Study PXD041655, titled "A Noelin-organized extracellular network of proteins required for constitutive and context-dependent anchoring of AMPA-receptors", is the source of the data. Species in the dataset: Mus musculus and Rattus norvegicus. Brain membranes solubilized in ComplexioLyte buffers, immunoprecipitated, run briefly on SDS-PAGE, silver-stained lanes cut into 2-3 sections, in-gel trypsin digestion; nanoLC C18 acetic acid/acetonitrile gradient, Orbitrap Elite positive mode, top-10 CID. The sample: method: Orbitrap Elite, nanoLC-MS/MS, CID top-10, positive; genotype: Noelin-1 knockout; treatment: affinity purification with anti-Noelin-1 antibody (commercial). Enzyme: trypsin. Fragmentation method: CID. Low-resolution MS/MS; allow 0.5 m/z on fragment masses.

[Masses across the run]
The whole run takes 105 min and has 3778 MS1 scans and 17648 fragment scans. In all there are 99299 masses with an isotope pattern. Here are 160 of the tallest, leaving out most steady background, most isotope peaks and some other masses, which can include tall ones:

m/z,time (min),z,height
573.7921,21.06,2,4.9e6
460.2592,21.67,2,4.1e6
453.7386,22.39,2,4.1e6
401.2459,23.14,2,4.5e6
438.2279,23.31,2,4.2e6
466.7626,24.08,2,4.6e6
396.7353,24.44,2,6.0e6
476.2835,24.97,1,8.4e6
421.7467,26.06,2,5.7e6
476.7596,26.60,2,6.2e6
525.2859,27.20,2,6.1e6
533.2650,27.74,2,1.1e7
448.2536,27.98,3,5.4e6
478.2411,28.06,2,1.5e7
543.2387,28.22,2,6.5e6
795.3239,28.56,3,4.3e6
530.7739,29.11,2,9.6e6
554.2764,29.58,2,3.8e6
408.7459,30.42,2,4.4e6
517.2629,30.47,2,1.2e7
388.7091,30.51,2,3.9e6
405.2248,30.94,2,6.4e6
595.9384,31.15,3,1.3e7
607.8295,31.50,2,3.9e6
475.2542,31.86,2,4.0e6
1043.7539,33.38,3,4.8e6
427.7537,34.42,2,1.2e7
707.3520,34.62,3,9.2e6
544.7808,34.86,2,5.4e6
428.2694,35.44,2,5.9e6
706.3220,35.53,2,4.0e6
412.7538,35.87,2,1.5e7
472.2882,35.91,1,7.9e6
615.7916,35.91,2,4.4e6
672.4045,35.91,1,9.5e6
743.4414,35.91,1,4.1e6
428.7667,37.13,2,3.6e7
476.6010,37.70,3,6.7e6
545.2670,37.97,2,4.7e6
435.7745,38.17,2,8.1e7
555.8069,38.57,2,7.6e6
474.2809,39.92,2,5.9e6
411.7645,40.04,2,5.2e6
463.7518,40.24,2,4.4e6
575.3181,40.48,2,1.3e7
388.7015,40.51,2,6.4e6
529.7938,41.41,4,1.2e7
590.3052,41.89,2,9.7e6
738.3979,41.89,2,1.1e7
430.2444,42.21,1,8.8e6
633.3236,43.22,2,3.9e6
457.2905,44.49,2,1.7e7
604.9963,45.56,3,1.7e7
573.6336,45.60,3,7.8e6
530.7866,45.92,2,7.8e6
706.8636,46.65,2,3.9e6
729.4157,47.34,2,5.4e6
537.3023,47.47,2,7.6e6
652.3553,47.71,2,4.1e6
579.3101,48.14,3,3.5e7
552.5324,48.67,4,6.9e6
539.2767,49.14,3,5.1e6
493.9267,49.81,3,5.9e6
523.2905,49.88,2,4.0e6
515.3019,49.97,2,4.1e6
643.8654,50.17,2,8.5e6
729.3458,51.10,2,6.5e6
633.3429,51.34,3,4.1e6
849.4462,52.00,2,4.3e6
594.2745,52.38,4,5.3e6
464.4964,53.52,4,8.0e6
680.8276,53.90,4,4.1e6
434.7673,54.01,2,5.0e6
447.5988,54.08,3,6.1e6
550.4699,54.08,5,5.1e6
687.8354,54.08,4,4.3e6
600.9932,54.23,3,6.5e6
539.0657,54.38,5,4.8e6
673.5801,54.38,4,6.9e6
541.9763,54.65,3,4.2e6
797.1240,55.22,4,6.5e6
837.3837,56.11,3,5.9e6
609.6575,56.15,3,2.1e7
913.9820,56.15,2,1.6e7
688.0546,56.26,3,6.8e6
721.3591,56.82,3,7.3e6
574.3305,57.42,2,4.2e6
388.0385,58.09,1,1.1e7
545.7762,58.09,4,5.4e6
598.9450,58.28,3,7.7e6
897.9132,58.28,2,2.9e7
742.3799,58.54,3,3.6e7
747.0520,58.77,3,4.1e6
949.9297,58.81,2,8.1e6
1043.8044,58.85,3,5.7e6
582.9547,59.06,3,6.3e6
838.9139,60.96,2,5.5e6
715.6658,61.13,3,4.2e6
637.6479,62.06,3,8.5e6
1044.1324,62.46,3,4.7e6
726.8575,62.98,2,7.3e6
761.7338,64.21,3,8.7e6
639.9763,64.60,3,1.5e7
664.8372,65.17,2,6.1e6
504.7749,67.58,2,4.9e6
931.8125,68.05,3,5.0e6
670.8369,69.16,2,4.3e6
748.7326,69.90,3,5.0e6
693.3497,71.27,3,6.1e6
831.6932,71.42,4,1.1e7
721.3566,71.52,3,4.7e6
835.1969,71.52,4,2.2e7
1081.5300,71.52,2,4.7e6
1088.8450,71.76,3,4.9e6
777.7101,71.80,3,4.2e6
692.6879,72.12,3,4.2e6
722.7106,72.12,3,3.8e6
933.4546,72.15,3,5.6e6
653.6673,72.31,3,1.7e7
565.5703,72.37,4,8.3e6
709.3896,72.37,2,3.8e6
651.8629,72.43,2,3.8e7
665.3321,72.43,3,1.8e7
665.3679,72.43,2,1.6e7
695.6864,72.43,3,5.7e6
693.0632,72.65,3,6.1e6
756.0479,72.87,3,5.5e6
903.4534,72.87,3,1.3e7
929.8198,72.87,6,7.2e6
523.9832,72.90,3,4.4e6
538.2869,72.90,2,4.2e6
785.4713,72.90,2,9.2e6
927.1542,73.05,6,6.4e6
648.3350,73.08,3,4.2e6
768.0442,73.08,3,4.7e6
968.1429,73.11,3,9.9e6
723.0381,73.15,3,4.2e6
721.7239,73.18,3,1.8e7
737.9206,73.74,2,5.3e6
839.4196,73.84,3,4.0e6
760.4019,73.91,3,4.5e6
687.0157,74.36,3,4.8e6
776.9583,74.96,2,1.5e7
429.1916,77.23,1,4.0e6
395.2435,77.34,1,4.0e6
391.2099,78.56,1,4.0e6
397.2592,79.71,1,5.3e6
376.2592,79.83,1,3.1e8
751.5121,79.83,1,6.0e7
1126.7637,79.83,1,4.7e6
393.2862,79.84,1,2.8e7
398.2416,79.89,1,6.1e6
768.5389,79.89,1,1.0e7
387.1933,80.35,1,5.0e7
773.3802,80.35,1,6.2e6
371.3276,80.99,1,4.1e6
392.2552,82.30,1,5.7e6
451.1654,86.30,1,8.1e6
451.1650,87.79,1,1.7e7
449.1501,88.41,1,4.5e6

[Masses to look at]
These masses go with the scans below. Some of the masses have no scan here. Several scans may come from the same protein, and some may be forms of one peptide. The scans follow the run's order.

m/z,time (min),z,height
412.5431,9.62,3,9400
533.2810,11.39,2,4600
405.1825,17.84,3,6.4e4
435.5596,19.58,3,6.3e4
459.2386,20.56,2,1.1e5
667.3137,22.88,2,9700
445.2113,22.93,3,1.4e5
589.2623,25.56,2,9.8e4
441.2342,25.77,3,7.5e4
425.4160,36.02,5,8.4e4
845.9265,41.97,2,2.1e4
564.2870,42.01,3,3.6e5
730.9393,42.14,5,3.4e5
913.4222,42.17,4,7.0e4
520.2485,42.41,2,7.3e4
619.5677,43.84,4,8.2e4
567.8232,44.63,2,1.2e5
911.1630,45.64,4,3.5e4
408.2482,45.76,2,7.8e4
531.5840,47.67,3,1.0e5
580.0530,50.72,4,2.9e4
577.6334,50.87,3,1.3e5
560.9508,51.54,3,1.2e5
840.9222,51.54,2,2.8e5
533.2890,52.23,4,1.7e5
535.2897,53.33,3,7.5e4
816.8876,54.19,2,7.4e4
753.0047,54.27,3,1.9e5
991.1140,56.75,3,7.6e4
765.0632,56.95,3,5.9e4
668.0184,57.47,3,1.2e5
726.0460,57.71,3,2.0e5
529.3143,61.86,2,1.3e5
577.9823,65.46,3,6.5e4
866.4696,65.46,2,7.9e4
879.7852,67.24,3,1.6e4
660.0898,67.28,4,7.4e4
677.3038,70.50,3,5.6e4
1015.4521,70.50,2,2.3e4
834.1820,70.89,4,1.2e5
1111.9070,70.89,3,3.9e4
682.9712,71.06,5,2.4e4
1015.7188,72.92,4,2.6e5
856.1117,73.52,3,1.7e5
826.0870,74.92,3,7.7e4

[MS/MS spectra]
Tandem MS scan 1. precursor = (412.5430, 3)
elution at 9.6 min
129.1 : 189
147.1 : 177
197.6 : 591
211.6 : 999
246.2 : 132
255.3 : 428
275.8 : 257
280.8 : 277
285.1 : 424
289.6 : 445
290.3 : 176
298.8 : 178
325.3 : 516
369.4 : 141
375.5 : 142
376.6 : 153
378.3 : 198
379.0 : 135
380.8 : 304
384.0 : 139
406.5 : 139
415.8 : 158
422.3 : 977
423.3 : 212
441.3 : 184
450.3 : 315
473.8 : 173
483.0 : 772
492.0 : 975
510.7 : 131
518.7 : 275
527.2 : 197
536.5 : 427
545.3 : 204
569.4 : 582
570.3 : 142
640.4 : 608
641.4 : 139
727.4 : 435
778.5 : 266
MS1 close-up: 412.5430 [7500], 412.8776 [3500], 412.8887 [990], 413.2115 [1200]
What it could be:
#1 RAGHSSAYSTAK (prob. 99%)
Source protein: Isoform 3 of Serine/threonine-protein kinase DCLK2 (Dclk2, Q6PGN3-3) (or a close relative)
Peak labels: 211.6 b4++, 422.3 b4, 640.4 y6, 569.4 y5, 325.3 b7-H2O++, 727.4 y7, 255.3 b5++, 536.5 b11-H2O++, 285.1 b3 or y5++, 450.3 b9-H2O++, 423.3 b4 iso1, 545.3 b11++, 129.1 a1 or y1-H2O, 298.8 b6++, 147.1 y1, 415.8 b8++, 570.3 y5 iso1, 641.4 y6 iso1

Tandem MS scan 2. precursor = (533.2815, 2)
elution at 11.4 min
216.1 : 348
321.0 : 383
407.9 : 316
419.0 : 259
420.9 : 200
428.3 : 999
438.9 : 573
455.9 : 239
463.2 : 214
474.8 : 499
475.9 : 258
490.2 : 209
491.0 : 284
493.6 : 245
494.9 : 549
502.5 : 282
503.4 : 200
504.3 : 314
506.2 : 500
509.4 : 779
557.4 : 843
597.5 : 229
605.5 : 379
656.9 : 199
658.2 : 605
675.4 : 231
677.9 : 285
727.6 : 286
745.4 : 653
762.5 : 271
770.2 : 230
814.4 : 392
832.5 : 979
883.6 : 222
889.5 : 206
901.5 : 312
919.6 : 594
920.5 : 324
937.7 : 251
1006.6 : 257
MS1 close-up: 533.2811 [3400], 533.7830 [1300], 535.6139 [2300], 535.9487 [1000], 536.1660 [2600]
What it could be:
#1 RALSETSSSK (prob. 99%)
Source protein: Potassium voltage-gated channel subfamily B member 1 (Kcnb1, Q03717)
Peak labels: 428.3 b4, 832.5 b8, 557.4 b5, 509.4 y5, 745.4 b7, 658.2 b6, 919.6 b9, 814.4 b8-H2O, 321.0 y3, 920.5 b9 iso1, 901.5 b9-H2O

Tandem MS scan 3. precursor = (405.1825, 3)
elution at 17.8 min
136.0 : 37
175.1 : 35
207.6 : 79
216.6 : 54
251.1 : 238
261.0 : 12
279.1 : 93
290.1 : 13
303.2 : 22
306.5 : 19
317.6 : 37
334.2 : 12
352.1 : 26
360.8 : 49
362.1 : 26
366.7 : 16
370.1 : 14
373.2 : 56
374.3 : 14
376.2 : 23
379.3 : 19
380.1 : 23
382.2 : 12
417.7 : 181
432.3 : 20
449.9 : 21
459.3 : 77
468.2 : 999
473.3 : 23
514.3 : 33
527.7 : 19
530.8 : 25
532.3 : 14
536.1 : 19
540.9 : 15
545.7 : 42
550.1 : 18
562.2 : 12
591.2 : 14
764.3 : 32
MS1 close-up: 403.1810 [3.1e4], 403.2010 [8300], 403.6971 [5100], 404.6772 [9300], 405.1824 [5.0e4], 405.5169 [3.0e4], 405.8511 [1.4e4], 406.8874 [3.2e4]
What it could be:
#1 DYTAESDEKR (prob. 99%)
Source protein: Protein Aster-B (Gramd1b, Q80TI0)
Peak labels: 468.2 y8++, 251.1 a2, 417.7 y7++, 279.1 b2, 459.3 y8-H2O++, 373.2 y6-H2O++, 136.0 imm Y, 317.6 y5++, 175.1 y1, 764.3 b7-H2O, 352.1 a3, 362.1 b3-H2O, 380.1 b3, 303.2 y2

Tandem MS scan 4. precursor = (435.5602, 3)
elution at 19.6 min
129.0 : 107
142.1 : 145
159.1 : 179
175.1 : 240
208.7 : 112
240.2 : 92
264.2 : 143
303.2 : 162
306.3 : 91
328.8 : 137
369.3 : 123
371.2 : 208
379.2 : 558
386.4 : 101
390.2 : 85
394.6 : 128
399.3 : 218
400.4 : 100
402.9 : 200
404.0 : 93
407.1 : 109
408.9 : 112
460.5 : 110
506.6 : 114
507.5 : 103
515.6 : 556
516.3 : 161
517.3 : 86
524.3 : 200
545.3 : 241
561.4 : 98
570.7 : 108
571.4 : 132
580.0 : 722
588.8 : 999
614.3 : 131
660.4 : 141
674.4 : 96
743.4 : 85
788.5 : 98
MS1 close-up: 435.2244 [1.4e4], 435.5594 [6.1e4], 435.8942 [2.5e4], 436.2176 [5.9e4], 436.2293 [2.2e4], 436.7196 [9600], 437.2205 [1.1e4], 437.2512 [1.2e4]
What it could be:
#1 KEQMNEELKR (prob. 99%)
Source protein: Potassium voltage-gated channel subfamily B member 1 (Kcnb1, Q03717)
Peak labels: 588.8 y9++, 580.0 y9-H2O++, 545.3 y4, 175.1 y1, 399.3 y3-NH3, 524.3 y8++, 303.2 y2, 394.6 y6++, 369.3 b3-NH3, 208.7 y3++, 460.5 y7++, 788.5 y6, 674.4 y5, 240.2 b2-H2O

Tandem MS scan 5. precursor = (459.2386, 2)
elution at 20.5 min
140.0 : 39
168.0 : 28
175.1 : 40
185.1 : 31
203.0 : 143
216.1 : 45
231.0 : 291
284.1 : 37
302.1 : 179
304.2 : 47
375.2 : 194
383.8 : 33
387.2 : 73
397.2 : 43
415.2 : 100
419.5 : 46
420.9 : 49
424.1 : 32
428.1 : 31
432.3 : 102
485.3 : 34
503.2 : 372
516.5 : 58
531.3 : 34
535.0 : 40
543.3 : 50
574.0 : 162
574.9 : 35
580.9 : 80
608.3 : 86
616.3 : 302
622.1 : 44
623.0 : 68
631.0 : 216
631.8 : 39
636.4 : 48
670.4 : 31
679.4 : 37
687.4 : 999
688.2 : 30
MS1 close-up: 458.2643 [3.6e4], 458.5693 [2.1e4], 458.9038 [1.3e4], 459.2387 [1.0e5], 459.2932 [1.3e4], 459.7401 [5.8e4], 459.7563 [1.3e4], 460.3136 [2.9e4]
What it could be:
#1 TEAIAQER (prob. 99%)
Source protein: Kinesin-like protein KIF13A (Kif13a, Q9EQW7)
Peak labels: 687.4 y6, 503.2 y4, 616.3 y5, 231.0 b2, 302.1 b3, 203.0 a2, 432.3 y3, 415.2 b4, 304.2 y2, 397.2 b4-H2O, 175.1 y1, 284.1 b3-H2O, 688.2 y6 iso1

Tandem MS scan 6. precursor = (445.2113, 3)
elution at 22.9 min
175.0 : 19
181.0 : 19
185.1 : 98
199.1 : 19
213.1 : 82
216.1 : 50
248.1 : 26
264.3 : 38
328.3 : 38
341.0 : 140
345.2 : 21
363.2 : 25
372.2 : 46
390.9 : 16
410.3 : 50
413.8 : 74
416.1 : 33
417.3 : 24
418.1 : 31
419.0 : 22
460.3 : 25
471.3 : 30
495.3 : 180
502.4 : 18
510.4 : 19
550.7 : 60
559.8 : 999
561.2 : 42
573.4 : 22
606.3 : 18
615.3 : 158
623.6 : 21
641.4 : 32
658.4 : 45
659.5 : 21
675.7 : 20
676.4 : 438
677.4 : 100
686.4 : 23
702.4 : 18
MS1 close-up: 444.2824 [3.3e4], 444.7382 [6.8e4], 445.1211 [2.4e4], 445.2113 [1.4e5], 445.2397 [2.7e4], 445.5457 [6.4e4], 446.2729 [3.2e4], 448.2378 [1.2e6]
What it could be:
#1 SQEDMSEPVRR (prob. 99%)
Source protein: CLIP-associating protein 2 (Clasp2, Q8BRT1)
Peak labels: 559.8 y9++, 495.3 y8++, 216.1 b2, 372.2 y6++, 460.3 b4, 345.2 b3

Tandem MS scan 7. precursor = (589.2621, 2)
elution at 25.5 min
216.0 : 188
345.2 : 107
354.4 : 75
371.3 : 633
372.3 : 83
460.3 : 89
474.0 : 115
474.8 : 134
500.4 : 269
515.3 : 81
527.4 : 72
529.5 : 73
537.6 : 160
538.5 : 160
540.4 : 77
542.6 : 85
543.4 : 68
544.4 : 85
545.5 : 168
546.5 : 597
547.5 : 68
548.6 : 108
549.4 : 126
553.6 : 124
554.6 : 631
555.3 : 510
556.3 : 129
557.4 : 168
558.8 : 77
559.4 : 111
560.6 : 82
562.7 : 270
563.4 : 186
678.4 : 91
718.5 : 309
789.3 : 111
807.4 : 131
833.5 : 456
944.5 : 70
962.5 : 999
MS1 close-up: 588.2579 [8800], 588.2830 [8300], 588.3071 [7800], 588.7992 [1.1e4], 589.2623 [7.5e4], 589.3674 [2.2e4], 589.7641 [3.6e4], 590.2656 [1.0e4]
Relative to scan 6, this peptide measures about 156.10 Da lighter. The peaks in common include scan 6's b2, b3 and b4.
What it could be:
#1 SQEDMSEPVR (prob. 99%)
Source protein: CLIP-associating protein 2 (Clasp2, Q8BRT1)
Peak labels: 962.5 y8, 371.3 y3, 833.5 y7, 718.5 y6, 500.4 y4, 216.0 b2, 807.4 b7, 789.3 b7-H2O, 345.2 b3, 678.4 b6, 460.3 b4, 372.3 y3 iso1, 354.4 y3-NH3, 944.5 y8-H2O

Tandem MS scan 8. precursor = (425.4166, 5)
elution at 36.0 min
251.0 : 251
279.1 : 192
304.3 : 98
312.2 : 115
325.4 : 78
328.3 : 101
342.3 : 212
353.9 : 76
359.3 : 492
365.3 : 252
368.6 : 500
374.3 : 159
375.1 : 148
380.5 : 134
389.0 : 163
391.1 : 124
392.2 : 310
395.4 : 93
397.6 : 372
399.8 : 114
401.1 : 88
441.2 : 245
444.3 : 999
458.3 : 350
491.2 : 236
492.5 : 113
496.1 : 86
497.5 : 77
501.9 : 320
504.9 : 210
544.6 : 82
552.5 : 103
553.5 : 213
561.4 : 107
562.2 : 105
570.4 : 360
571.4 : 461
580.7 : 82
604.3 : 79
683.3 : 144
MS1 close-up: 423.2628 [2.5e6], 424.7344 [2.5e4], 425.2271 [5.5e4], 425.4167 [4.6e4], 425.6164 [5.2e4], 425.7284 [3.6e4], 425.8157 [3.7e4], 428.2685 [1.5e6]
What it could be:
#1 HLKEENEKLN[+0.9840]GFLEHER (prob. 95%)
Source protein: Cytospin-B (Specc1, Q5SXY1)
Peak labels: 444.3 y7++, 570.4 y4, 458.3 y11+++, 501.9 y8++, 251.0 b2, 441.2 y3, 491.2 b4-NH3, 342.3 y5++, 504.9 b8++, 683.3 y5, 561.4 b9++, 304.3 y2

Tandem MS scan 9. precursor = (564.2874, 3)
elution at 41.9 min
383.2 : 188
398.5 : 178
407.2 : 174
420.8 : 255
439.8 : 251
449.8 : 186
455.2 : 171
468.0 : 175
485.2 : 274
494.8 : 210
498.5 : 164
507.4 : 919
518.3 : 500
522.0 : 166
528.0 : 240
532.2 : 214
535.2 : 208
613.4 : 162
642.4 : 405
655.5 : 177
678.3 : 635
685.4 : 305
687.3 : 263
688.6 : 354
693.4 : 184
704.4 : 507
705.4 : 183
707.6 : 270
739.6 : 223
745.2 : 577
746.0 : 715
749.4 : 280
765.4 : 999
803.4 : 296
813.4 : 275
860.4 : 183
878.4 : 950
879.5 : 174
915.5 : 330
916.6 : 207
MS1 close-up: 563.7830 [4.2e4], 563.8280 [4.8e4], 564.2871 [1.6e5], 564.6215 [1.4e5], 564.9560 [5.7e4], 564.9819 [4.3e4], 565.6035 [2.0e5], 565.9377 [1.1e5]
What it could be:
#1 AEKDQLQLSC[+57.0215]TELR (prob. 90%)
Source protein: Cytospin-B (Specc1, Q5SXY1)
Peak labels: 765.4 y6, 878.4 y7, 507.4 b9++, 746.0 y12++, 678.3 y5, 518.3 y4, 685.4 b6, 813.4 b7, 439.8 y7++, 383.2 y6++, 693.4 b12-H2O++, 860.4 y7-H2O, 407.2 b7++, 879.5 y7 iso1, 498.5 b9-H2O++

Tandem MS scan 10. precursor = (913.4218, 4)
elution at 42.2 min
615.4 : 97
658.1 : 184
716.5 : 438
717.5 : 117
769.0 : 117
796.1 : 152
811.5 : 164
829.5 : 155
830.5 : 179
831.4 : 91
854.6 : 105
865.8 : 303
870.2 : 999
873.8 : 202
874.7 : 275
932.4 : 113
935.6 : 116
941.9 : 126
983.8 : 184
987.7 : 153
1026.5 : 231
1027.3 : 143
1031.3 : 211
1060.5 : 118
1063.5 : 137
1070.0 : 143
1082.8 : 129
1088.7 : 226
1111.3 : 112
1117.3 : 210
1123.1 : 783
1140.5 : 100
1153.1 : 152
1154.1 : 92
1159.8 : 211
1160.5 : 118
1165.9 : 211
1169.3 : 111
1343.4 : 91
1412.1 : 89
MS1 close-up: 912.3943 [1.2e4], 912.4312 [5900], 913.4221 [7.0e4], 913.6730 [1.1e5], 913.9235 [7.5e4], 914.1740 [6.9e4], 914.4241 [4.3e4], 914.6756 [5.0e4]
What it could be:
#1 GVQC[+57.0215]EEEEEEKKDSGVASTEDSSSSHITAAALAAK (prob. 99%)
Source protein: Gephyrin (Gphn, Q8BUV3)
Peak labels: 1123.1 y32+++, 716.5 y8, 1088.7 y23++, 1031.3 y22++, 658.1 y14++, 983.8 y29+++, 830.5 y17++, 811.5 y9-H2O or y25+++, 829.5 y9, 987.7 y21++ or b18-H2O++, 796.1 b13++, 1060.5 b30+++, 769.0 y24+++, 717.5 y8 iso1, 1169.3 b21++ or b34+++, 854.6 y26+++, 1140.5 y12, 615.4 y7, 1343.4 b25++

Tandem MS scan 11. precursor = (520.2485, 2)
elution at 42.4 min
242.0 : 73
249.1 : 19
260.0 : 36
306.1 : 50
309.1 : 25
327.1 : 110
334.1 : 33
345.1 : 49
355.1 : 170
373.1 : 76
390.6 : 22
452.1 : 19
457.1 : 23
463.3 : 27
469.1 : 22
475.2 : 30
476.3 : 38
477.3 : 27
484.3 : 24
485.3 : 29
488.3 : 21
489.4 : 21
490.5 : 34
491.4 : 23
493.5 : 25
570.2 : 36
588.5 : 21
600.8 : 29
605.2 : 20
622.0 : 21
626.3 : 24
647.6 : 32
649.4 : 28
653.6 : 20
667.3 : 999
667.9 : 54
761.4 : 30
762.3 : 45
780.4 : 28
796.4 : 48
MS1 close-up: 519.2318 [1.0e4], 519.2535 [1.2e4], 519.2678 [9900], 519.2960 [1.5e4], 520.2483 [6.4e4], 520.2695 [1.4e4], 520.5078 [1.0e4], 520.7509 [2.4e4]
What it could be:
#1 N[+0.9840]GSIPTYMR (prob. 95%)
Source protein: CLIP-associating protein 2 (Clasp2, Q8BRT1)
Peak labels: 667.3 y5, 355.1 b4-H2O, 373.1 b4, 242.0 b3-H2O, 306.1 y2, 345.1 a4, 762.3 y6-H2O, 260.0 b3, 570.2 y4, 334.1 y5++, 780.4 y6, 649.4 y5-H2O

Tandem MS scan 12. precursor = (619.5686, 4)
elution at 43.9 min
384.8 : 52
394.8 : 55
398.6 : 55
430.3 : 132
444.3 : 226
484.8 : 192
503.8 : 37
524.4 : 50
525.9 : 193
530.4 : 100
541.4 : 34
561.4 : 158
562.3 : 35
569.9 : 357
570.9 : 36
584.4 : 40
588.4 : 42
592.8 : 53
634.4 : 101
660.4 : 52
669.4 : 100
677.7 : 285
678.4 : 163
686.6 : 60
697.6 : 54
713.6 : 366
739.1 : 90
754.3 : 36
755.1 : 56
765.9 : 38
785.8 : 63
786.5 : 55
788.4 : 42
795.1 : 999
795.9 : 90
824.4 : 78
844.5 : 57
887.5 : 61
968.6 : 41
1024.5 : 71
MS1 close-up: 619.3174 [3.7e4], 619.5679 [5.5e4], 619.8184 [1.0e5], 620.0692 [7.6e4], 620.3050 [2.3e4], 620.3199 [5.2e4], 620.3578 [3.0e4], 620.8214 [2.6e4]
What it could be:
#1 FLRPNC[+57.0215]VYASEGLPGKGPGAQEK (prob. 90%)
Source protein: Potassium voltage-gated channel subfamily B member 1 (Kcnb1, Q03717)
Peak labels: 795.1 y16++, 713.6 y15++, 569.9 y12++, 677.7 y14++, 444.3 b7++, 525.9 b8++, 484.8 y10++, 561.4 b9++ or y12-NH3++, 634.4 y13++, 530.4 y16+++, 739.1 y21+++, 887.5 b7, 844.5 y17++, 394.8 b6++, 788.4 b6, 968.6 y10, 541.4 y11++

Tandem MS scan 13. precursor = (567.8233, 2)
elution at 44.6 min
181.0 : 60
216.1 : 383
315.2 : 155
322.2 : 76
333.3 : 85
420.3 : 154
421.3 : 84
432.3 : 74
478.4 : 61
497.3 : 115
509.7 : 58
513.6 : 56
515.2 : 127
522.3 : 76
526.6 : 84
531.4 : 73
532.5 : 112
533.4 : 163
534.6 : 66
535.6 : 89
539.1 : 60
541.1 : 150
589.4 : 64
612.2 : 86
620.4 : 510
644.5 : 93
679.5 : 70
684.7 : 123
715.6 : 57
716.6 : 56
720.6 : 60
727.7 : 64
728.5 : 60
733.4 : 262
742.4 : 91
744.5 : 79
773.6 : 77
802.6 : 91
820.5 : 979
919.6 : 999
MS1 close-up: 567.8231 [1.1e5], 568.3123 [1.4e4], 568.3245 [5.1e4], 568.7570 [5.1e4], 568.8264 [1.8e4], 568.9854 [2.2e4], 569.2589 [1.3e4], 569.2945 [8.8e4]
What it could be:
#1 SQVSLISVSSK (prob. 98%)
Source protein: RCG29401 (rCG_29401, A6K847, Rattus norvegicus)
Peak labels: 919.6 y9, 820.5 y8, 620.4 y6, 216.1 b2, 733.4 y7, 315.2 b3, 420.3 y4, 497.3 b5-H2O

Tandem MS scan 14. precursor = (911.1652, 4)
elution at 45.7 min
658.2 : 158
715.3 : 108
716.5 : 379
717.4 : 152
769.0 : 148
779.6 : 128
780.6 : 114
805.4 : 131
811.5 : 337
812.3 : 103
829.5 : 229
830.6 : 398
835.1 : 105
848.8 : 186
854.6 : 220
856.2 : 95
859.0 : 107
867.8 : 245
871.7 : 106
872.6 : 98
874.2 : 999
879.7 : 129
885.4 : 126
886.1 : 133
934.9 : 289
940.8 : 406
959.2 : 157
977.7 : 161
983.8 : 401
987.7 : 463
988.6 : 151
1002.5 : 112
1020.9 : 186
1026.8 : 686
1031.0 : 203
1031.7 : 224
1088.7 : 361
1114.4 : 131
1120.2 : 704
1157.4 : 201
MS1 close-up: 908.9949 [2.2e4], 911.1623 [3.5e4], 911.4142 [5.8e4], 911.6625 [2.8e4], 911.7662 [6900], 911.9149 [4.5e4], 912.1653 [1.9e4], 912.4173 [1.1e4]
Relative to scan 10, the neutral mass is about 9.03 Da lighter. Recurring here: scan 10's y8, y9, y17++, y22++, y23++ and y29+++. Shifted by that mass, divided by the ion's charge: that scan's y32+++ to 1120.2.
What it could be:
#1 GVQC[+47.9847]EEEEEEKKDSGVASTEDSSSSHITAAALAAK (prob. 70%)
Source protein: Gephyrin (Gphn, Q8BUV3), if the peptide is right
Peak labels: 874.2 y18++, 1120.2 y32+++, 1026.8 y30+++, 987.7 y21++, 940.8 y28+++, 983.8 y29+++, 830.6 y17++, 716.5 y8, 1088.7 y23++, 811.5 y25+++ or y9-H2O, 829.5 y9, 1031.0 y22++, 959.2 y20++, 717.4 y8 iso1

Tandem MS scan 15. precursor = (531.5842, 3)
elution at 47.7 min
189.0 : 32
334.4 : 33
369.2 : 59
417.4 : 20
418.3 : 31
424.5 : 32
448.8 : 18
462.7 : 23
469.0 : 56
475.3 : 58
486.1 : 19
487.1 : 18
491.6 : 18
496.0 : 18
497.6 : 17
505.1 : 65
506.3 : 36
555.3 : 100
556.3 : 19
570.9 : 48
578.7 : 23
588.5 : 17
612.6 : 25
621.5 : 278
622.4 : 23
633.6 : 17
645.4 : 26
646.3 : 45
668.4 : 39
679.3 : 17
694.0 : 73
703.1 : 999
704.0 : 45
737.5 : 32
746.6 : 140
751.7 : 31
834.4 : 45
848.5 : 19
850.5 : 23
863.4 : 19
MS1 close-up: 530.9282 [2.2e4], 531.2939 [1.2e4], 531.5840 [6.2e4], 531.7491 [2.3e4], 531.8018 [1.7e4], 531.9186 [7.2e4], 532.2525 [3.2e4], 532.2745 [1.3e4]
What it could be:
#1 TSYTEDEVLWGHR (prob. 99%)
Source protein: G protein-activated inward rectifier potassium channel 1 (Kcnj3, P63250)
Peak labels: 703.1 y11++, 621.5 y10++, 746.6 y12++, 555.3 y4, 369.2 y3, 570.9 y9++, 668.4 y5, 189.0 b2, 556.3 y4 iso1

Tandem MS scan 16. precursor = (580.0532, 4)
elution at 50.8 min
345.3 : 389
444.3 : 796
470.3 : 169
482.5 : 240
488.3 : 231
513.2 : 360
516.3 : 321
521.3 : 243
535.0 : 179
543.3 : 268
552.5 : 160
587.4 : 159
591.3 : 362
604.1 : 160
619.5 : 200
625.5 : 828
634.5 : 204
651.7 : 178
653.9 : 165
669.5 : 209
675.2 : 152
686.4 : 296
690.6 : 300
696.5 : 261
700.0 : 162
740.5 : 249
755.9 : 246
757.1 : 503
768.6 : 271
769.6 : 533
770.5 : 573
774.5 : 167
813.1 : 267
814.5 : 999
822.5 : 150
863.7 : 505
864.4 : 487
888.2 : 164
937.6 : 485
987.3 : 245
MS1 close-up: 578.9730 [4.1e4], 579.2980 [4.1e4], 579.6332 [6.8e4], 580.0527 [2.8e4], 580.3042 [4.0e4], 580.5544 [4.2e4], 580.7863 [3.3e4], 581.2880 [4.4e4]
What it could be:
#1 TEQYVELHKGEVVDVM[+15.9949]VIGR (prob. 90%)
Source protein: Gephyrin (Gphn, Q8BUV3)
Peak labels: 814.5 b14++, 625.5 b16+++, 444.3 y4, 757.1 b13++, 864.4 b15++, 937.6 b16++, 345.3 y3, 591.3 y5, 690.6 y6, 987.3 b17++, 653.9 y17+++

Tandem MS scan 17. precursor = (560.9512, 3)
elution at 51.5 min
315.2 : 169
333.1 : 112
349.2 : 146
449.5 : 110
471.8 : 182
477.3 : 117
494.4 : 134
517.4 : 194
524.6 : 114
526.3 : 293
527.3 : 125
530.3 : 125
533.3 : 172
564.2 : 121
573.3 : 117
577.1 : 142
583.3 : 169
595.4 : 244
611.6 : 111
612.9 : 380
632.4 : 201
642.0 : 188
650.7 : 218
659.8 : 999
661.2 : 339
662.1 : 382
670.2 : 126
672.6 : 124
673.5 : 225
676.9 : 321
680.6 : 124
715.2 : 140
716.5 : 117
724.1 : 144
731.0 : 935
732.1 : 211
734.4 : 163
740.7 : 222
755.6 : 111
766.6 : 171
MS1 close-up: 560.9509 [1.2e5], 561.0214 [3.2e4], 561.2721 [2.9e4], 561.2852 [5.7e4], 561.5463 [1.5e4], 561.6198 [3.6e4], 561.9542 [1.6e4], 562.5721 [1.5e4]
What it could be:
#1 SFQPLGPGYGISQSSR (prob. 99%)
Source protein: CLIP-associating protein 2 (Clasp2, Q8BRT1)
Peak labels: 659.8 y13++, 526.3 y10++, 734.4 y7, 349.2 y3, 724.1 y14++, 564.2 y5, 477.3 y4, 573.3 b5, 611.6 y12++, 449.5 y8++

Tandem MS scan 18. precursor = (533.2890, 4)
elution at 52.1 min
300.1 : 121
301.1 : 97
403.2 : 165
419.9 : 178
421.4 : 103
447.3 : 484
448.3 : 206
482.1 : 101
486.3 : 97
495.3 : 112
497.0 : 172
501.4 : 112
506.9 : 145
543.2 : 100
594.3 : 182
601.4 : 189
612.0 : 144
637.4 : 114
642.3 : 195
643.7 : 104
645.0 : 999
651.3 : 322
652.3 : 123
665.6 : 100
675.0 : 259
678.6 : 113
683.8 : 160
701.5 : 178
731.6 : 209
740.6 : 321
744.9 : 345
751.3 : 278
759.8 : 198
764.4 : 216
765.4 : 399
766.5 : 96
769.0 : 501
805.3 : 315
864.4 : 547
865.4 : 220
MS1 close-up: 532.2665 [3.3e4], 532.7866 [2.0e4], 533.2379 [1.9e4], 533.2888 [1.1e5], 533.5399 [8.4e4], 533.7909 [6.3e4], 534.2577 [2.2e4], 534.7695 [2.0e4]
What it could be:
#1 KSPSLESLSRPPSLGFGNTR (prob. 99%)
Source protein: Cytospin-B (Specc1, Q5SXY1)
Peak labels: 645.0 y12++, 769.0 b15++, 447.3 y4, 744.9 y14++, 651.3 y6, 740.6 b14++, 675.0 b13-H2O++, 764.4 y7, 731.6 b14-H2O++, 642.3 b6, 601.4 y11++, 594.3 y5, 701.5 y13++, 683.8 b13++, 652.3 y6 iso1, 495.3 b5-H2O, 543.2 b10++

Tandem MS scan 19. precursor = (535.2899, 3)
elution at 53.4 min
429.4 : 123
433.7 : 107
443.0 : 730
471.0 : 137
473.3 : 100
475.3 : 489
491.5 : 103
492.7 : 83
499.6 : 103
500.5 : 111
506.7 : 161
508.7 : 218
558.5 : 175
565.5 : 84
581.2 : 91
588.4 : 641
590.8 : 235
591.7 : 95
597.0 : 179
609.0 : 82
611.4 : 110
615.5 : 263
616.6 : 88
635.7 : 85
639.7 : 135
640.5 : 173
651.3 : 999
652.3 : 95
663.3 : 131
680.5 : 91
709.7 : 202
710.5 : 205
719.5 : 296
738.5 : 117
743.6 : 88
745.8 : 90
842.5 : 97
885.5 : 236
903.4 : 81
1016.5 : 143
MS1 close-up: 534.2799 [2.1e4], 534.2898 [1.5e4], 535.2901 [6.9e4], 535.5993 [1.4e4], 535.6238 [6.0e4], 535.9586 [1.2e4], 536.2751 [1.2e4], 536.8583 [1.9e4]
What it could be:
#1 IAVHETSFMISQLK (prob. 99%)
Source protein: Stromal interaction molecule 2 (Stim2, P83093)
Peak labels: 651.3 b6, 443.0 b8++, 588.4 y5, 475.3 y4, 719.5 y6, 885.5 b8, 710.5 y12++, 1016.5 b9, 738.5 b7, 652.3 b6 iso1, 565.5 b10++, 609.0 b11++

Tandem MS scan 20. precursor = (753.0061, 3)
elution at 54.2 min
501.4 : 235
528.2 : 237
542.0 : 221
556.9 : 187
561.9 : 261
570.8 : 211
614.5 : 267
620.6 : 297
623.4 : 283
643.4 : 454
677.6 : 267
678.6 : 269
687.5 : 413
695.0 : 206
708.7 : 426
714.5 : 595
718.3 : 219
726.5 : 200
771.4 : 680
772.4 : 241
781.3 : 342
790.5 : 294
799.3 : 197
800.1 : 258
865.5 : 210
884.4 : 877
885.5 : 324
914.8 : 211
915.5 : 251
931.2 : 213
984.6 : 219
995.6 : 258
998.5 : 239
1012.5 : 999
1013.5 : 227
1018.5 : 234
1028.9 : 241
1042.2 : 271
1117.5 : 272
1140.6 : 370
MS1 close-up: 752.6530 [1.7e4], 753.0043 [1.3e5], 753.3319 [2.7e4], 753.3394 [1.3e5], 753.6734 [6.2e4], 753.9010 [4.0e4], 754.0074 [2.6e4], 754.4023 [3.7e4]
What it could be:
#1 SSSS[+79.9663]PQHLNVQQLQDMYSK (prob. 80%)
#2 SSS[+79.9663]SPQHLNVQQLQDMYSK (prob. 5%)
#3 SS[+79.9663]SSPQHLNVQQLQDMYSK (prob. 5%)
Same sequence; the site is what is uncertain.
Source protein: Potassium voltage-gated channel subfamily B member 1 (Kcnb1, Q03717)
Peak labels (best match): 1012.5 y8, 884.4 y7, 771.4 y6, 643.4 y5, 687.5 b12++, 1140.6 y9, 885.5 y7 iso1, 620.6 y10++, 623.4 b11++, 1117.5 b10, 1042.2 y17++, 677.6 y11++, 614.5 b11-H2O++, 772.4 y6 iso1, 998.5 y16++, 528.2 y4, 1018.5 b9, 1013.5 y8 iso1, 931.2 b16++, 570.8 y9++, 865.5 b15++, 695.0 b13-H3PO4++

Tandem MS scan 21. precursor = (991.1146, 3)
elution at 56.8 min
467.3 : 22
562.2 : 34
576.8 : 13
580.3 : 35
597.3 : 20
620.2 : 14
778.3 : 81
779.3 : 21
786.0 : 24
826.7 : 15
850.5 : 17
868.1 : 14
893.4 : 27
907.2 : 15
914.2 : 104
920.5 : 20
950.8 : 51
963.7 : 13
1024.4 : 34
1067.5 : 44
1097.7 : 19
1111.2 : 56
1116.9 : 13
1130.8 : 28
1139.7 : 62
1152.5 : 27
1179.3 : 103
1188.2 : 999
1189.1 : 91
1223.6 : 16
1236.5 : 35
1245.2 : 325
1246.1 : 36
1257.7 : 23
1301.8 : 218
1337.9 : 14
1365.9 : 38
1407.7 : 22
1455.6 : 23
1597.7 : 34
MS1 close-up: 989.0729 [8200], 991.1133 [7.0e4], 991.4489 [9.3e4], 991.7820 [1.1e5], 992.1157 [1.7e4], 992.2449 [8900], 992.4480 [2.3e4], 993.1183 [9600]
What it could be:
#1 LGAGALNPGSYASLEDTSDKMDGTASDDGR (prob. 99%)
Source protein: CLIP-associating protein 2 (Clasp2, Q8BRT1)
Peak labels: 1188.2 y23++, 1245.2 y24++, 1301.8 y25++, 1179.3 y23-H2O++, 778.3 y8, 1139.7 y22++, 1111.2 y21++, 950.8 y18++, 1067.5 y20++, 1365.9 y27++, 1024.4 y10, 893.4 y9, 1152.5 y11, 786.0 y15++, 1455.6 y14, 779.3 y8 iso1, 597.3 b7

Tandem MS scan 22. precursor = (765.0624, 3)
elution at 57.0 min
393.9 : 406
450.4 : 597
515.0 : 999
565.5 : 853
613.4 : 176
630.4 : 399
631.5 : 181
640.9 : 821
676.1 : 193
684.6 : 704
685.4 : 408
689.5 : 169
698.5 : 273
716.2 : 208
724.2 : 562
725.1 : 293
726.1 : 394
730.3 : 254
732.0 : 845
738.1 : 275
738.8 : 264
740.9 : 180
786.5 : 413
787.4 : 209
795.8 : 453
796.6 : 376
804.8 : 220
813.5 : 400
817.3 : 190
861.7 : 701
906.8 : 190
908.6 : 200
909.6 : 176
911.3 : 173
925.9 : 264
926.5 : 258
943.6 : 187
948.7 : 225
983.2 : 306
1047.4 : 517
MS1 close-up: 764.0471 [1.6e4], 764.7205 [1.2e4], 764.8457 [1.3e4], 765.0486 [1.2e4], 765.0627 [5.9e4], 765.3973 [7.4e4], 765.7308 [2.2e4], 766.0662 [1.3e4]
Compared with scan 9, the neutral mass is about 602.33 Da heavier. Shared peaks include that scan's b7. Moved by the same mass, divided by the ion's charge: scan 9's y6++ to 684.6 (y11++ here), y7++ to 740.9 (y12++ here), y12++ to 1047.4 (y17++ here).
What it could be:
#1 AEKDQLQLSC[+47.9847]TELRQELLK (prob. 85%)
Source protein: Cytospin-B (Specc1, Q5SXY1)
Peak labels: 515.0 y8++, 565.5 y9++, 640.9 y10++, 684.6 y11++, 861.7 y14++, 450.4 y7++, 1047.4 y17++, 786.5 y6, 393.9 y6++, 813.5 b7, 630.4 y5, 983.2 y16++, 925.9 y15++, 926.5 b8, 804.8 y13++, 787.4 y6 iso1, 908.6 b8-H2O, 631.5 y5 iso1, 740.9 y12++, 613.4 y5-NH3

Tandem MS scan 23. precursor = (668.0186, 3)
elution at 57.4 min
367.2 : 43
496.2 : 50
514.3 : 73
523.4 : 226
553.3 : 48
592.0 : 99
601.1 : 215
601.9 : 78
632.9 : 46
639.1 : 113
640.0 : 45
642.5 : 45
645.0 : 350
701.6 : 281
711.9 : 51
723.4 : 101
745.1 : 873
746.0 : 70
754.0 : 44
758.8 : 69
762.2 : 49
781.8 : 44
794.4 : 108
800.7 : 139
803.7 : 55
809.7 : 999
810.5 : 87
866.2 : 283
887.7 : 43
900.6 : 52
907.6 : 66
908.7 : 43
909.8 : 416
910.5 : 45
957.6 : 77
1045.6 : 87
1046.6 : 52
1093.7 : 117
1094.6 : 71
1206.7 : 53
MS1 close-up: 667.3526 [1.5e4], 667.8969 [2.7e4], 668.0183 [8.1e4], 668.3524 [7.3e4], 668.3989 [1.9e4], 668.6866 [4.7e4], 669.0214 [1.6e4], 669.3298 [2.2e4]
Relative to scan 18, the neutral mass is about 128.09 Da lighter. Shared peaks include that scan's y12++, y13++ and y14++. Moved by the same mass: that scan's b6 to 514.3 (b5 here).
What it could be:
#1 SPSLESLSRPPSLGFGNTR (prob. 90%)
Source protein: Cytospin-B (Specc1, Q5SXY1)
Peak labels: 809.7 y15++, 745.1 y14++, 909.8 y17++, 645.0 y12++, 866.2 y16++, 701.6 y13++, 523.4 y10++, 800.7 y15-H2O++, 639.1 y18+++, 1045.6 y10, 957.6 b9, 514.3 b5, 900.6 y17-H2O++, 1046.6 y10 iso1, 367.2 b4-H2O

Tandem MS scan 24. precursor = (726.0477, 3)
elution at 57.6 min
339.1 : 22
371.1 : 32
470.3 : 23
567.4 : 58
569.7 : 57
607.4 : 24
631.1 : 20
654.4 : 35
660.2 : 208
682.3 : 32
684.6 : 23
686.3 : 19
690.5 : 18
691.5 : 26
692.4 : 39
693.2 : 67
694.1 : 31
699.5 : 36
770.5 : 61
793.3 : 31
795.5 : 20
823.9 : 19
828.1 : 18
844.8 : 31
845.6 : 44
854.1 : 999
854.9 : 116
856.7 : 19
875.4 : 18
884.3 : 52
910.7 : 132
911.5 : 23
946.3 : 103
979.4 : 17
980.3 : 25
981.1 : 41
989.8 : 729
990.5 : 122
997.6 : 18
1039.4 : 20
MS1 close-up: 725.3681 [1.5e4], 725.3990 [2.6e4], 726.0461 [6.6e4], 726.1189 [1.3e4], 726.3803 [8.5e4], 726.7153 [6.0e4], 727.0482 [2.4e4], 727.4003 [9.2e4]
What it could be: none found

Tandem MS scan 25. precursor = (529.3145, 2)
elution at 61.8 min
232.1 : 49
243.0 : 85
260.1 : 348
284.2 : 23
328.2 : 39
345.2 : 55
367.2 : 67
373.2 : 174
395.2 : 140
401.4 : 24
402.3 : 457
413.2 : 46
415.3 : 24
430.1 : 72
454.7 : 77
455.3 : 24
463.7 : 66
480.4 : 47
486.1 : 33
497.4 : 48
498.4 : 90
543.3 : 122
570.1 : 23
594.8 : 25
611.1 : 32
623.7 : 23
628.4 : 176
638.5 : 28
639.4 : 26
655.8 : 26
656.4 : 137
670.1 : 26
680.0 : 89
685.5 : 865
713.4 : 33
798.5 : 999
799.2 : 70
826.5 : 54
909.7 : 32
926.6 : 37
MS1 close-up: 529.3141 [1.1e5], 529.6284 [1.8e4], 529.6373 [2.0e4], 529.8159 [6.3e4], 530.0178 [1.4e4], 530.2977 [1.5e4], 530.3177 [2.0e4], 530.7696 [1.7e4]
What it could be:
#1 MQLGLIVQR (prob. 99%)
Source protein: RCG29072 (rCG_29072, A6HVH3, Rattus norvegicus)
Peak labels: 798.5 y7, 685.5 y6, 402.3 y3, 260.1 b2, 628.4 y5, 373.2 b3, 656.4 b6, 543.3 b5, 498.4 y4-NH3, 243.0 b2-NH3, 430.1 b4, 345.2 a3, 232.1 a2, 497.4 y4-H2O, 413.2 b4-NH3, 926.6 y8, 638.5 b6-H2O

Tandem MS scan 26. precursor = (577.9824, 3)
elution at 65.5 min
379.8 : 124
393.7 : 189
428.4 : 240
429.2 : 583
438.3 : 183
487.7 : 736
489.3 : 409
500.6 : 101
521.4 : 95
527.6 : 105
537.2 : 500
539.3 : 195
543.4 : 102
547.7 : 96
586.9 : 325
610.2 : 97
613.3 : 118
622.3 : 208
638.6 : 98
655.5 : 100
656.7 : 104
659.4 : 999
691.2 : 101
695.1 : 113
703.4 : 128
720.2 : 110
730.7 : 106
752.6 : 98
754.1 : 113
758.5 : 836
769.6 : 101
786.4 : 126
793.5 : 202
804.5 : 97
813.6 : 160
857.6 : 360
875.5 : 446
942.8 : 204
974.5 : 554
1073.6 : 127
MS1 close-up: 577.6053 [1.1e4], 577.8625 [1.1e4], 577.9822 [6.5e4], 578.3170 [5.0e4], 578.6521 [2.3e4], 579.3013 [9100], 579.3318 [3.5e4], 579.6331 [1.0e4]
What it could be:
#1 FQADLQTAVVVANDIK (prob. 90%)
Source protein: Cytospin-B (Specc1, Q5SXY1)
Peak labels: 659.4 y6, 758.5 y7, 487.7 b9++, 429.2 y8++ or b8-H2O++, 974.5 b9, 537.2 b10++, 875.5 b8, 489.3 y4, 857.6 y8, 586.9 b11++, 622.3 b12++, 438.3 b8++, 703.4 b6, 1073.6 b10, 786.4 b7-H2O, 379.8 y7++, 804.5 b7

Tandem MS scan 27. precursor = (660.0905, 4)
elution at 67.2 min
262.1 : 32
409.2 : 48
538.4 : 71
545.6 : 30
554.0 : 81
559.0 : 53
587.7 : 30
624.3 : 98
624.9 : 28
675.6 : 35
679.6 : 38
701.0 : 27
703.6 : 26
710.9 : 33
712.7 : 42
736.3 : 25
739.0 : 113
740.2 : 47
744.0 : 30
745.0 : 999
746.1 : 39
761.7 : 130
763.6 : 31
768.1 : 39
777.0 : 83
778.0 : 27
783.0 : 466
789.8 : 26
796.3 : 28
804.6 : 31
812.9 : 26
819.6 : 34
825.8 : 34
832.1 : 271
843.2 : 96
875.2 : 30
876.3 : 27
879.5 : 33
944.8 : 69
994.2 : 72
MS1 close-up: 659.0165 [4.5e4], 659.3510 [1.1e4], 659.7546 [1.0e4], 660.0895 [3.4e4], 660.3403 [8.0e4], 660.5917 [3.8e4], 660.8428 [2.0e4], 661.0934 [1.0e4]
What it could be:
#1 GSFNPVTHIYTAQDVKEVIEYAR (prob. 99%)
Source protein: Beta-hexosaminidase subunit alpha (Hexa, P29416)
Peak labels: 745.0 y19+++, 783.0 y20+++, 832.1 y21+++, 761.7 y13++, 739.0 y19-H2O+++, 843.2 y14++, 777.0 y20-H2O+++, 554.0 y9++, 994.2 b18++, 538.4 y4, 944.8 b17++, 409.2 y3, 710.9 y12++, 879.5 y7, 703.6 b7

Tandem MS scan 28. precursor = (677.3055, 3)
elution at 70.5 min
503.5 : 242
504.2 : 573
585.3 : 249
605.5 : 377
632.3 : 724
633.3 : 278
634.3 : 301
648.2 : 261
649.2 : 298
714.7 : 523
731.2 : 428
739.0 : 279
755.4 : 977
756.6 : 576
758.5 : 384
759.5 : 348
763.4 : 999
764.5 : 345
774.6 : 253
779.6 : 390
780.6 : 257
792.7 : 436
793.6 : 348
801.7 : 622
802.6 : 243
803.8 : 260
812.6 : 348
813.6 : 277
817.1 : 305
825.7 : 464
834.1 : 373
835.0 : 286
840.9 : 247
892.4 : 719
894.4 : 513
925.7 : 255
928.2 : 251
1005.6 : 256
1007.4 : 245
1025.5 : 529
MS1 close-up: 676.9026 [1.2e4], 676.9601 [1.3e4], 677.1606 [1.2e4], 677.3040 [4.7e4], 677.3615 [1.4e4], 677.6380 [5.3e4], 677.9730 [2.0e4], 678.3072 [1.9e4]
What it could be:
#1 EEM[+15.9949]PVEYMLEMQDITR (prob. 99%)
Source protein: Beta-hexosaminidase subunit alpha (Hexa, P29416)
Peak labels: 763.4 y6, 632.3 y5, 892.4 y7, 504.2 y4, 714.7 y11++, 894.4 b7, 634.3 b10++, 633.3 y5 iso1, 1005.6 y8, 1007.4 b8-H2O, 503.5 y8++

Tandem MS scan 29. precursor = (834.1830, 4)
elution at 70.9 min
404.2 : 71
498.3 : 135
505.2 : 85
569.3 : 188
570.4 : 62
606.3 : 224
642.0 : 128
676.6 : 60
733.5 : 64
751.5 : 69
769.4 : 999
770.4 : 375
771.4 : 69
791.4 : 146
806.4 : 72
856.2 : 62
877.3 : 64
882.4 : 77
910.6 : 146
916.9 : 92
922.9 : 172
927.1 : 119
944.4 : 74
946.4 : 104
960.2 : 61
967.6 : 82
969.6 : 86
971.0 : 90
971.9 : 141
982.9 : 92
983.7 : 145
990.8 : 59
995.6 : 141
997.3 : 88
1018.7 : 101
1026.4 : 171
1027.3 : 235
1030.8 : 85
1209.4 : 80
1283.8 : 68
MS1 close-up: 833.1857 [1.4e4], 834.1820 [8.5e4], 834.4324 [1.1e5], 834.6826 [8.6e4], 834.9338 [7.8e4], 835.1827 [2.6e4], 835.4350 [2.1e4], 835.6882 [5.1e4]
What it could be:
#1 GGAAAAVAGLEC[+57.0215]ASLLDKPVLSPESSIYTTASAR (prob. 90%)
Source protein: Potassium voltage-gated channel subfamily B member 1 (Kcnb1, Q03717)
Peak labels: 769.4 y7, 770.4 y7 iso1, 606.3 y6, 569.3 b8, 922.9 y26+++, 791.4 y15++, 498.3 b7, 946.4 y27+++, 982.9 b21++, 969.6 y9, 505.2 y5, 882.4 y8, 404.2 y4, 751.5 y7-H2O, 570.4 b8 iso1

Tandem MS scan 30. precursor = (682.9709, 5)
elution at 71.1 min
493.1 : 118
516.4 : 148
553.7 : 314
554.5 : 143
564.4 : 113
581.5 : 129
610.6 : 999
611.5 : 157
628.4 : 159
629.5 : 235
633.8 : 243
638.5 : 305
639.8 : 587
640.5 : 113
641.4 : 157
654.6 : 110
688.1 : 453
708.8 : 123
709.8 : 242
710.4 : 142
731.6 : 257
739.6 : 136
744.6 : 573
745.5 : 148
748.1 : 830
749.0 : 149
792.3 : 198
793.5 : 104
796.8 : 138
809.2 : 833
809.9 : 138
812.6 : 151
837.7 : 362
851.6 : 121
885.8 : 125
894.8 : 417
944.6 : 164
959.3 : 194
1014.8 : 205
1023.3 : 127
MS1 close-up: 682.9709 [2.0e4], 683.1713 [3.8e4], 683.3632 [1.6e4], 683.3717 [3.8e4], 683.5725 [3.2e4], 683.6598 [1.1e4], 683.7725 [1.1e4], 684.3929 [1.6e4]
What it could be:
#1 IQVRLGEHN[+0.9840]INVLEGNEQFIDAANIIKHPK (prob. 45%)
#2 IQ[+0.9840]VRLGEHNINVLEGNEQFIDAANIIKHPK (prob. 20%)
#3 IQVRLGEHNIN[+0.9840]VLEGNEQFIDAANIIKHPK (prob. 15%)
Same sequence; the site is what is uncertain.
Source protein: trypsin (Try10, Q792Z1), if the peptide is right
Peak labels (best match): 610.6 b5 or y11++, 809.2 b14++, 748.1 y13++, 639.8 b17+++, 744.6 b13++, 688.1 b12++, 894.8 b16++, 837.7 b15++, 553.7 y10++, 638.5 b11++, 959.3 b17++, 812.6 y14++, 581.5 b10++, 1023.3 b18++

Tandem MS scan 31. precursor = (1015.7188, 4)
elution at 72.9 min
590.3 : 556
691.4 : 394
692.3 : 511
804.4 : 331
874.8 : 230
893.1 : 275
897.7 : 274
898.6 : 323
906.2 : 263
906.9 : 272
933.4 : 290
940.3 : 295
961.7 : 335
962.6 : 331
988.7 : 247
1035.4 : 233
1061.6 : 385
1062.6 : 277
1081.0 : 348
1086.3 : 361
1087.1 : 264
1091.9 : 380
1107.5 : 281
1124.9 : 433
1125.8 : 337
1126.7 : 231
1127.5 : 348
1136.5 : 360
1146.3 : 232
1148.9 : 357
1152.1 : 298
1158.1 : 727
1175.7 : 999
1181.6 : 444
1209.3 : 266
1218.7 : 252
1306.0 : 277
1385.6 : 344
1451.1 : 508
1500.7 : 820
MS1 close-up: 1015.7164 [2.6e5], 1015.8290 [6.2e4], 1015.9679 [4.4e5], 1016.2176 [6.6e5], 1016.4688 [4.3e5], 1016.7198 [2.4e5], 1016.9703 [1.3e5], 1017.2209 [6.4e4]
What it could be:
#1 MEENQHSTAEELQATLQELSDQQQMVQELTAENEK (prob. 90%)
Source protein: Cytospin-B (Specc1, Q5SXY1)
Peak labels: 590.3 y5, 1451.1 b25++, 1124.9 y19++, 691.4 y6, 1061.6 y9, 1091.9 b19++, 1385.6 b24++, 804.4 y7, 940.3 b8-NH3, 933.4 y8, 1062.6 y9 iso1, 906.9 b16++, 1035.4 b18++

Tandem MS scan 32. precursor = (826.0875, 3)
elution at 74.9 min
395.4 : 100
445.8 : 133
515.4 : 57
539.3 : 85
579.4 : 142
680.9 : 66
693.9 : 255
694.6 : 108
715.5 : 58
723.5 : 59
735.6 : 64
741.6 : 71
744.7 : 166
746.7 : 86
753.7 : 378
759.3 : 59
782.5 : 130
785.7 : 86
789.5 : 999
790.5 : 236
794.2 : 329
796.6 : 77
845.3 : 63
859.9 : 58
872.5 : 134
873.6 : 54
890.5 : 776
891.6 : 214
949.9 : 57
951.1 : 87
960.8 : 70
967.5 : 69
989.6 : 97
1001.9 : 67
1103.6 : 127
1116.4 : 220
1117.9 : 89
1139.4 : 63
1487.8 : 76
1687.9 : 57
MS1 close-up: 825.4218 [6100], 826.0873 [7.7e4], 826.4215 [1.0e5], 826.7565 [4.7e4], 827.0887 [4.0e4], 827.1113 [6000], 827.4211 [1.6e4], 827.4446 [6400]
What it could be:
#1 EAPGMALAMLMGSLNVTPLGM[+15.9949]LSR (prob. 90%)
Source protein: Gephyrin (Gphn, Q8BUV3)
Peak labels: 789.5 y7, 890.5 y8, 794.2 b16++, 790.5 y7 iso1, 891.6 y8 iso1, 744.7 b15++, 579.4 y5, 872.5 b9, 445.8 y8++, 1103.6 y10, 395.4 y7++, 989.6 y9, 746.7 y14++, 539.3 b6-H2O, 1487.8 b15, 741.6 b8, 960.8 y18++, 967.5 b10-H2O, 680.9 y13++, 735.6 b15-H2O++, 723.5 b8-H2O, 1687.9 b17

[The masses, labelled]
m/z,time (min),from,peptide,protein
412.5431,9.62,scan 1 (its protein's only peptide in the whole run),RAGHSSAYSTAK,Dclk2 (or a close relative) (rests on one peptide)
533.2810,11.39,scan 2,RALSETSSSK,Kcnb1
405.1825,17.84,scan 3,DYTAESDEKR,Gramd1b
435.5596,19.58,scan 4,KEQMNEELKR,Kcnb1
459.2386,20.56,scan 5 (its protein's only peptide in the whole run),TEAIAQER,Kif13a (rests on one peptide)
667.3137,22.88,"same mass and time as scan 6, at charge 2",SQEDMSEPVRR,Clasp2
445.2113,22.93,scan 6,SQEDMSEPVRR,Clasp2
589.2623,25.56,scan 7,SQEDMSEPVR,Clasp2
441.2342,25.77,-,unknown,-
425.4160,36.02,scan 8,HLKEENEKLN[+0.9840]GFLEHER,Specc1
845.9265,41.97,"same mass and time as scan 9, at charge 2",AEKDQLQLSC[+57.0215]TELR,Specc1
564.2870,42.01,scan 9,AEKDQLQLSC[+57.0215]TELR,Specc1
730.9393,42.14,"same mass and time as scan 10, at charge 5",GVQC[+57.0215]EEEEEEKKDSGVASTEDSSSSHITAAALAAK,Gphn
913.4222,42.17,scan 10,GVQC[+57.0215]EEEEEEKKDSGVASTEDSSSSHITAAALAAK,Gphn
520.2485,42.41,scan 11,N[+0.9840]GSIPTYMR,Clasp2
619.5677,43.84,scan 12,FLRPNC[+57.0215]VYASEGLPGKGPGAQEK,Kcnb1
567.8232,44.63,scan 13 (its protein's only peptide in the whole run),SQVSLISVSSK,RCG29401 (A6K847) (rests on one peptide)
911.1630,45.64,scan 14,GVQC[+47.9847]EEEEEEKKDSGVASTEDSSSSHITAAALAAK (uncertain),"Gphn, if the peptide is right"
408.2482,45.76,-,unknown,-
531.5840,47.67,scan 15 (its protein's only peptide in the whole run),TSYTEDEVLWGHR,Kcnj3 (rests on one peptide)
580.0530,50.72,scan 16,TEQYVELHKGEVVDVM[+15.9949]VIGR,Gphn
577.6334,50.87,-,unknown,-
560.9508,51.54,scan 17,SFQPLGPGYGISQSSR,Clasp2
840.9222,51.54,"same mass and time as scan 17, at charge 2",SFQPLGPGYGISQSSR,Clasp2
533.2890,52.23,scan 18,KSPSLESLSRPPSLGFGNTR,Specc1
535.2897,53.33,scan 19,IAVHETSFMISQLK,Stim2
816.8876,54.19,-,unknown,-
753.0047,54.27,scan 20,SSSS[+79.9663]PQHLNVQQLQDMYSK (site uncertain),Kcnb1
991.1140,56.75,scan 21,LGAGALNPGSYASLEDTSDKMDGTASDDGR,Clasp2
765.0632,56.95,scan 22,AEKDQLQLSC[+47.9847]TELRQELLK,Specc1
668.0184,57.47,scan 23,SPSLESLSRPPSLGFGNTR,Specc1
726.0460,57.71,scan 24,unknown,-
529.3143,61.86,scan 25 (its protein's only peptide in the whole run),MQLGLIVQR,RCG29072 (A6HVH3) (rests on one peptide)
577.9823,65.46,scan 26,FQADLQTAVVVANDIK,Specc1
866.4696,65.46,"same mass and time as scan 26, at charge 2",FQADLQTAVVVANDIK,Specc1
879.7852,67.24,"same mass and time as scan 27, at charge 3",GSFNPVTHIYTAQDVKEVIEYAR,Hexa
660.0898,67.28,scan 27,GSFNPVTHIYTAQDVKEVIEYAR,Hexa
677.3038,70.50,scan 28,EEM[+15.9949]PVEYMLEMQDITR,Hexa
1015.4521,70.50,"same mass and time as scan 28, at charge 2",EEM[+15.9949]PVEYMLEMQDITR,Hexa
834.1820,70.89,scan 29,GGAAAAVAGLEC[+57.0215]ASLLDKPVLSPESSIYTTASAR,Kcnb1
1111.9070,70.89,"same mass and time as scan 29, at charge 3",GGAAAAVAGLEC[+57.0215]ASLLDKPVLSPESSIYTTASAR,Kcnb1
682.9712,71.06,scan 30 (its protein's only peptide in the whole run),IQVRLGEHN[+0.9840]INVLEGNEQFIDAANIIKHPK (only a guess),"Try10, if the peptide is right (rests on one peptide)"
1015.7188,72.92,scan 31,MEENQHSTAEELQATLQELSDQQQMVQELTAENEK,Specc1
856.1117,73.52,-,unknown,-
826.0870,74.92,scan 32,EAPGMALAMLMGSLNVTPLGM[+15.9949]LSR,Gphn

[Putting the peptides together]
- Scans 2, 4, 12, 20 and 29: 5 peptides of Potassium voltage-gated channel subfamily B member 1 (Kcnb1, Q03717). These scans cover residues 141-150, 493-502, 517-535, 698-731 and 807-829 of its 857 residues.
- Scans 6, 7, 11, 17 and 21: 5 peptides of CLIP-associating protein 2 (Clasp2, Q8BRT1). These scans cover residues 401-430, 551-566, 635-643 and 947-957 of its 1286 residues.
- Scans 8, 9, 18, 22, 23, 26 and 31: 7 peptides of Cytospin-B (Specc1, Q5SXY1). These scans cover residues 379-413, 510-526, 589-607, 724-739 and 911-930 of its 1067 residues.
- Scans 10, 16 and 32: 3 peptides of Gephyrin (Gphn, Q8BUV3). These scans cover residues 107-130, 209-243 and 749-768 of its 769 residues. Scan 14 may belong here too.
- Scans 27 and 28: 2 peptides of Beta-hexosaminidase subunit alpha (Hexa, P29416). These scans cover residues 225-247 and 393-408 of its 528 residues.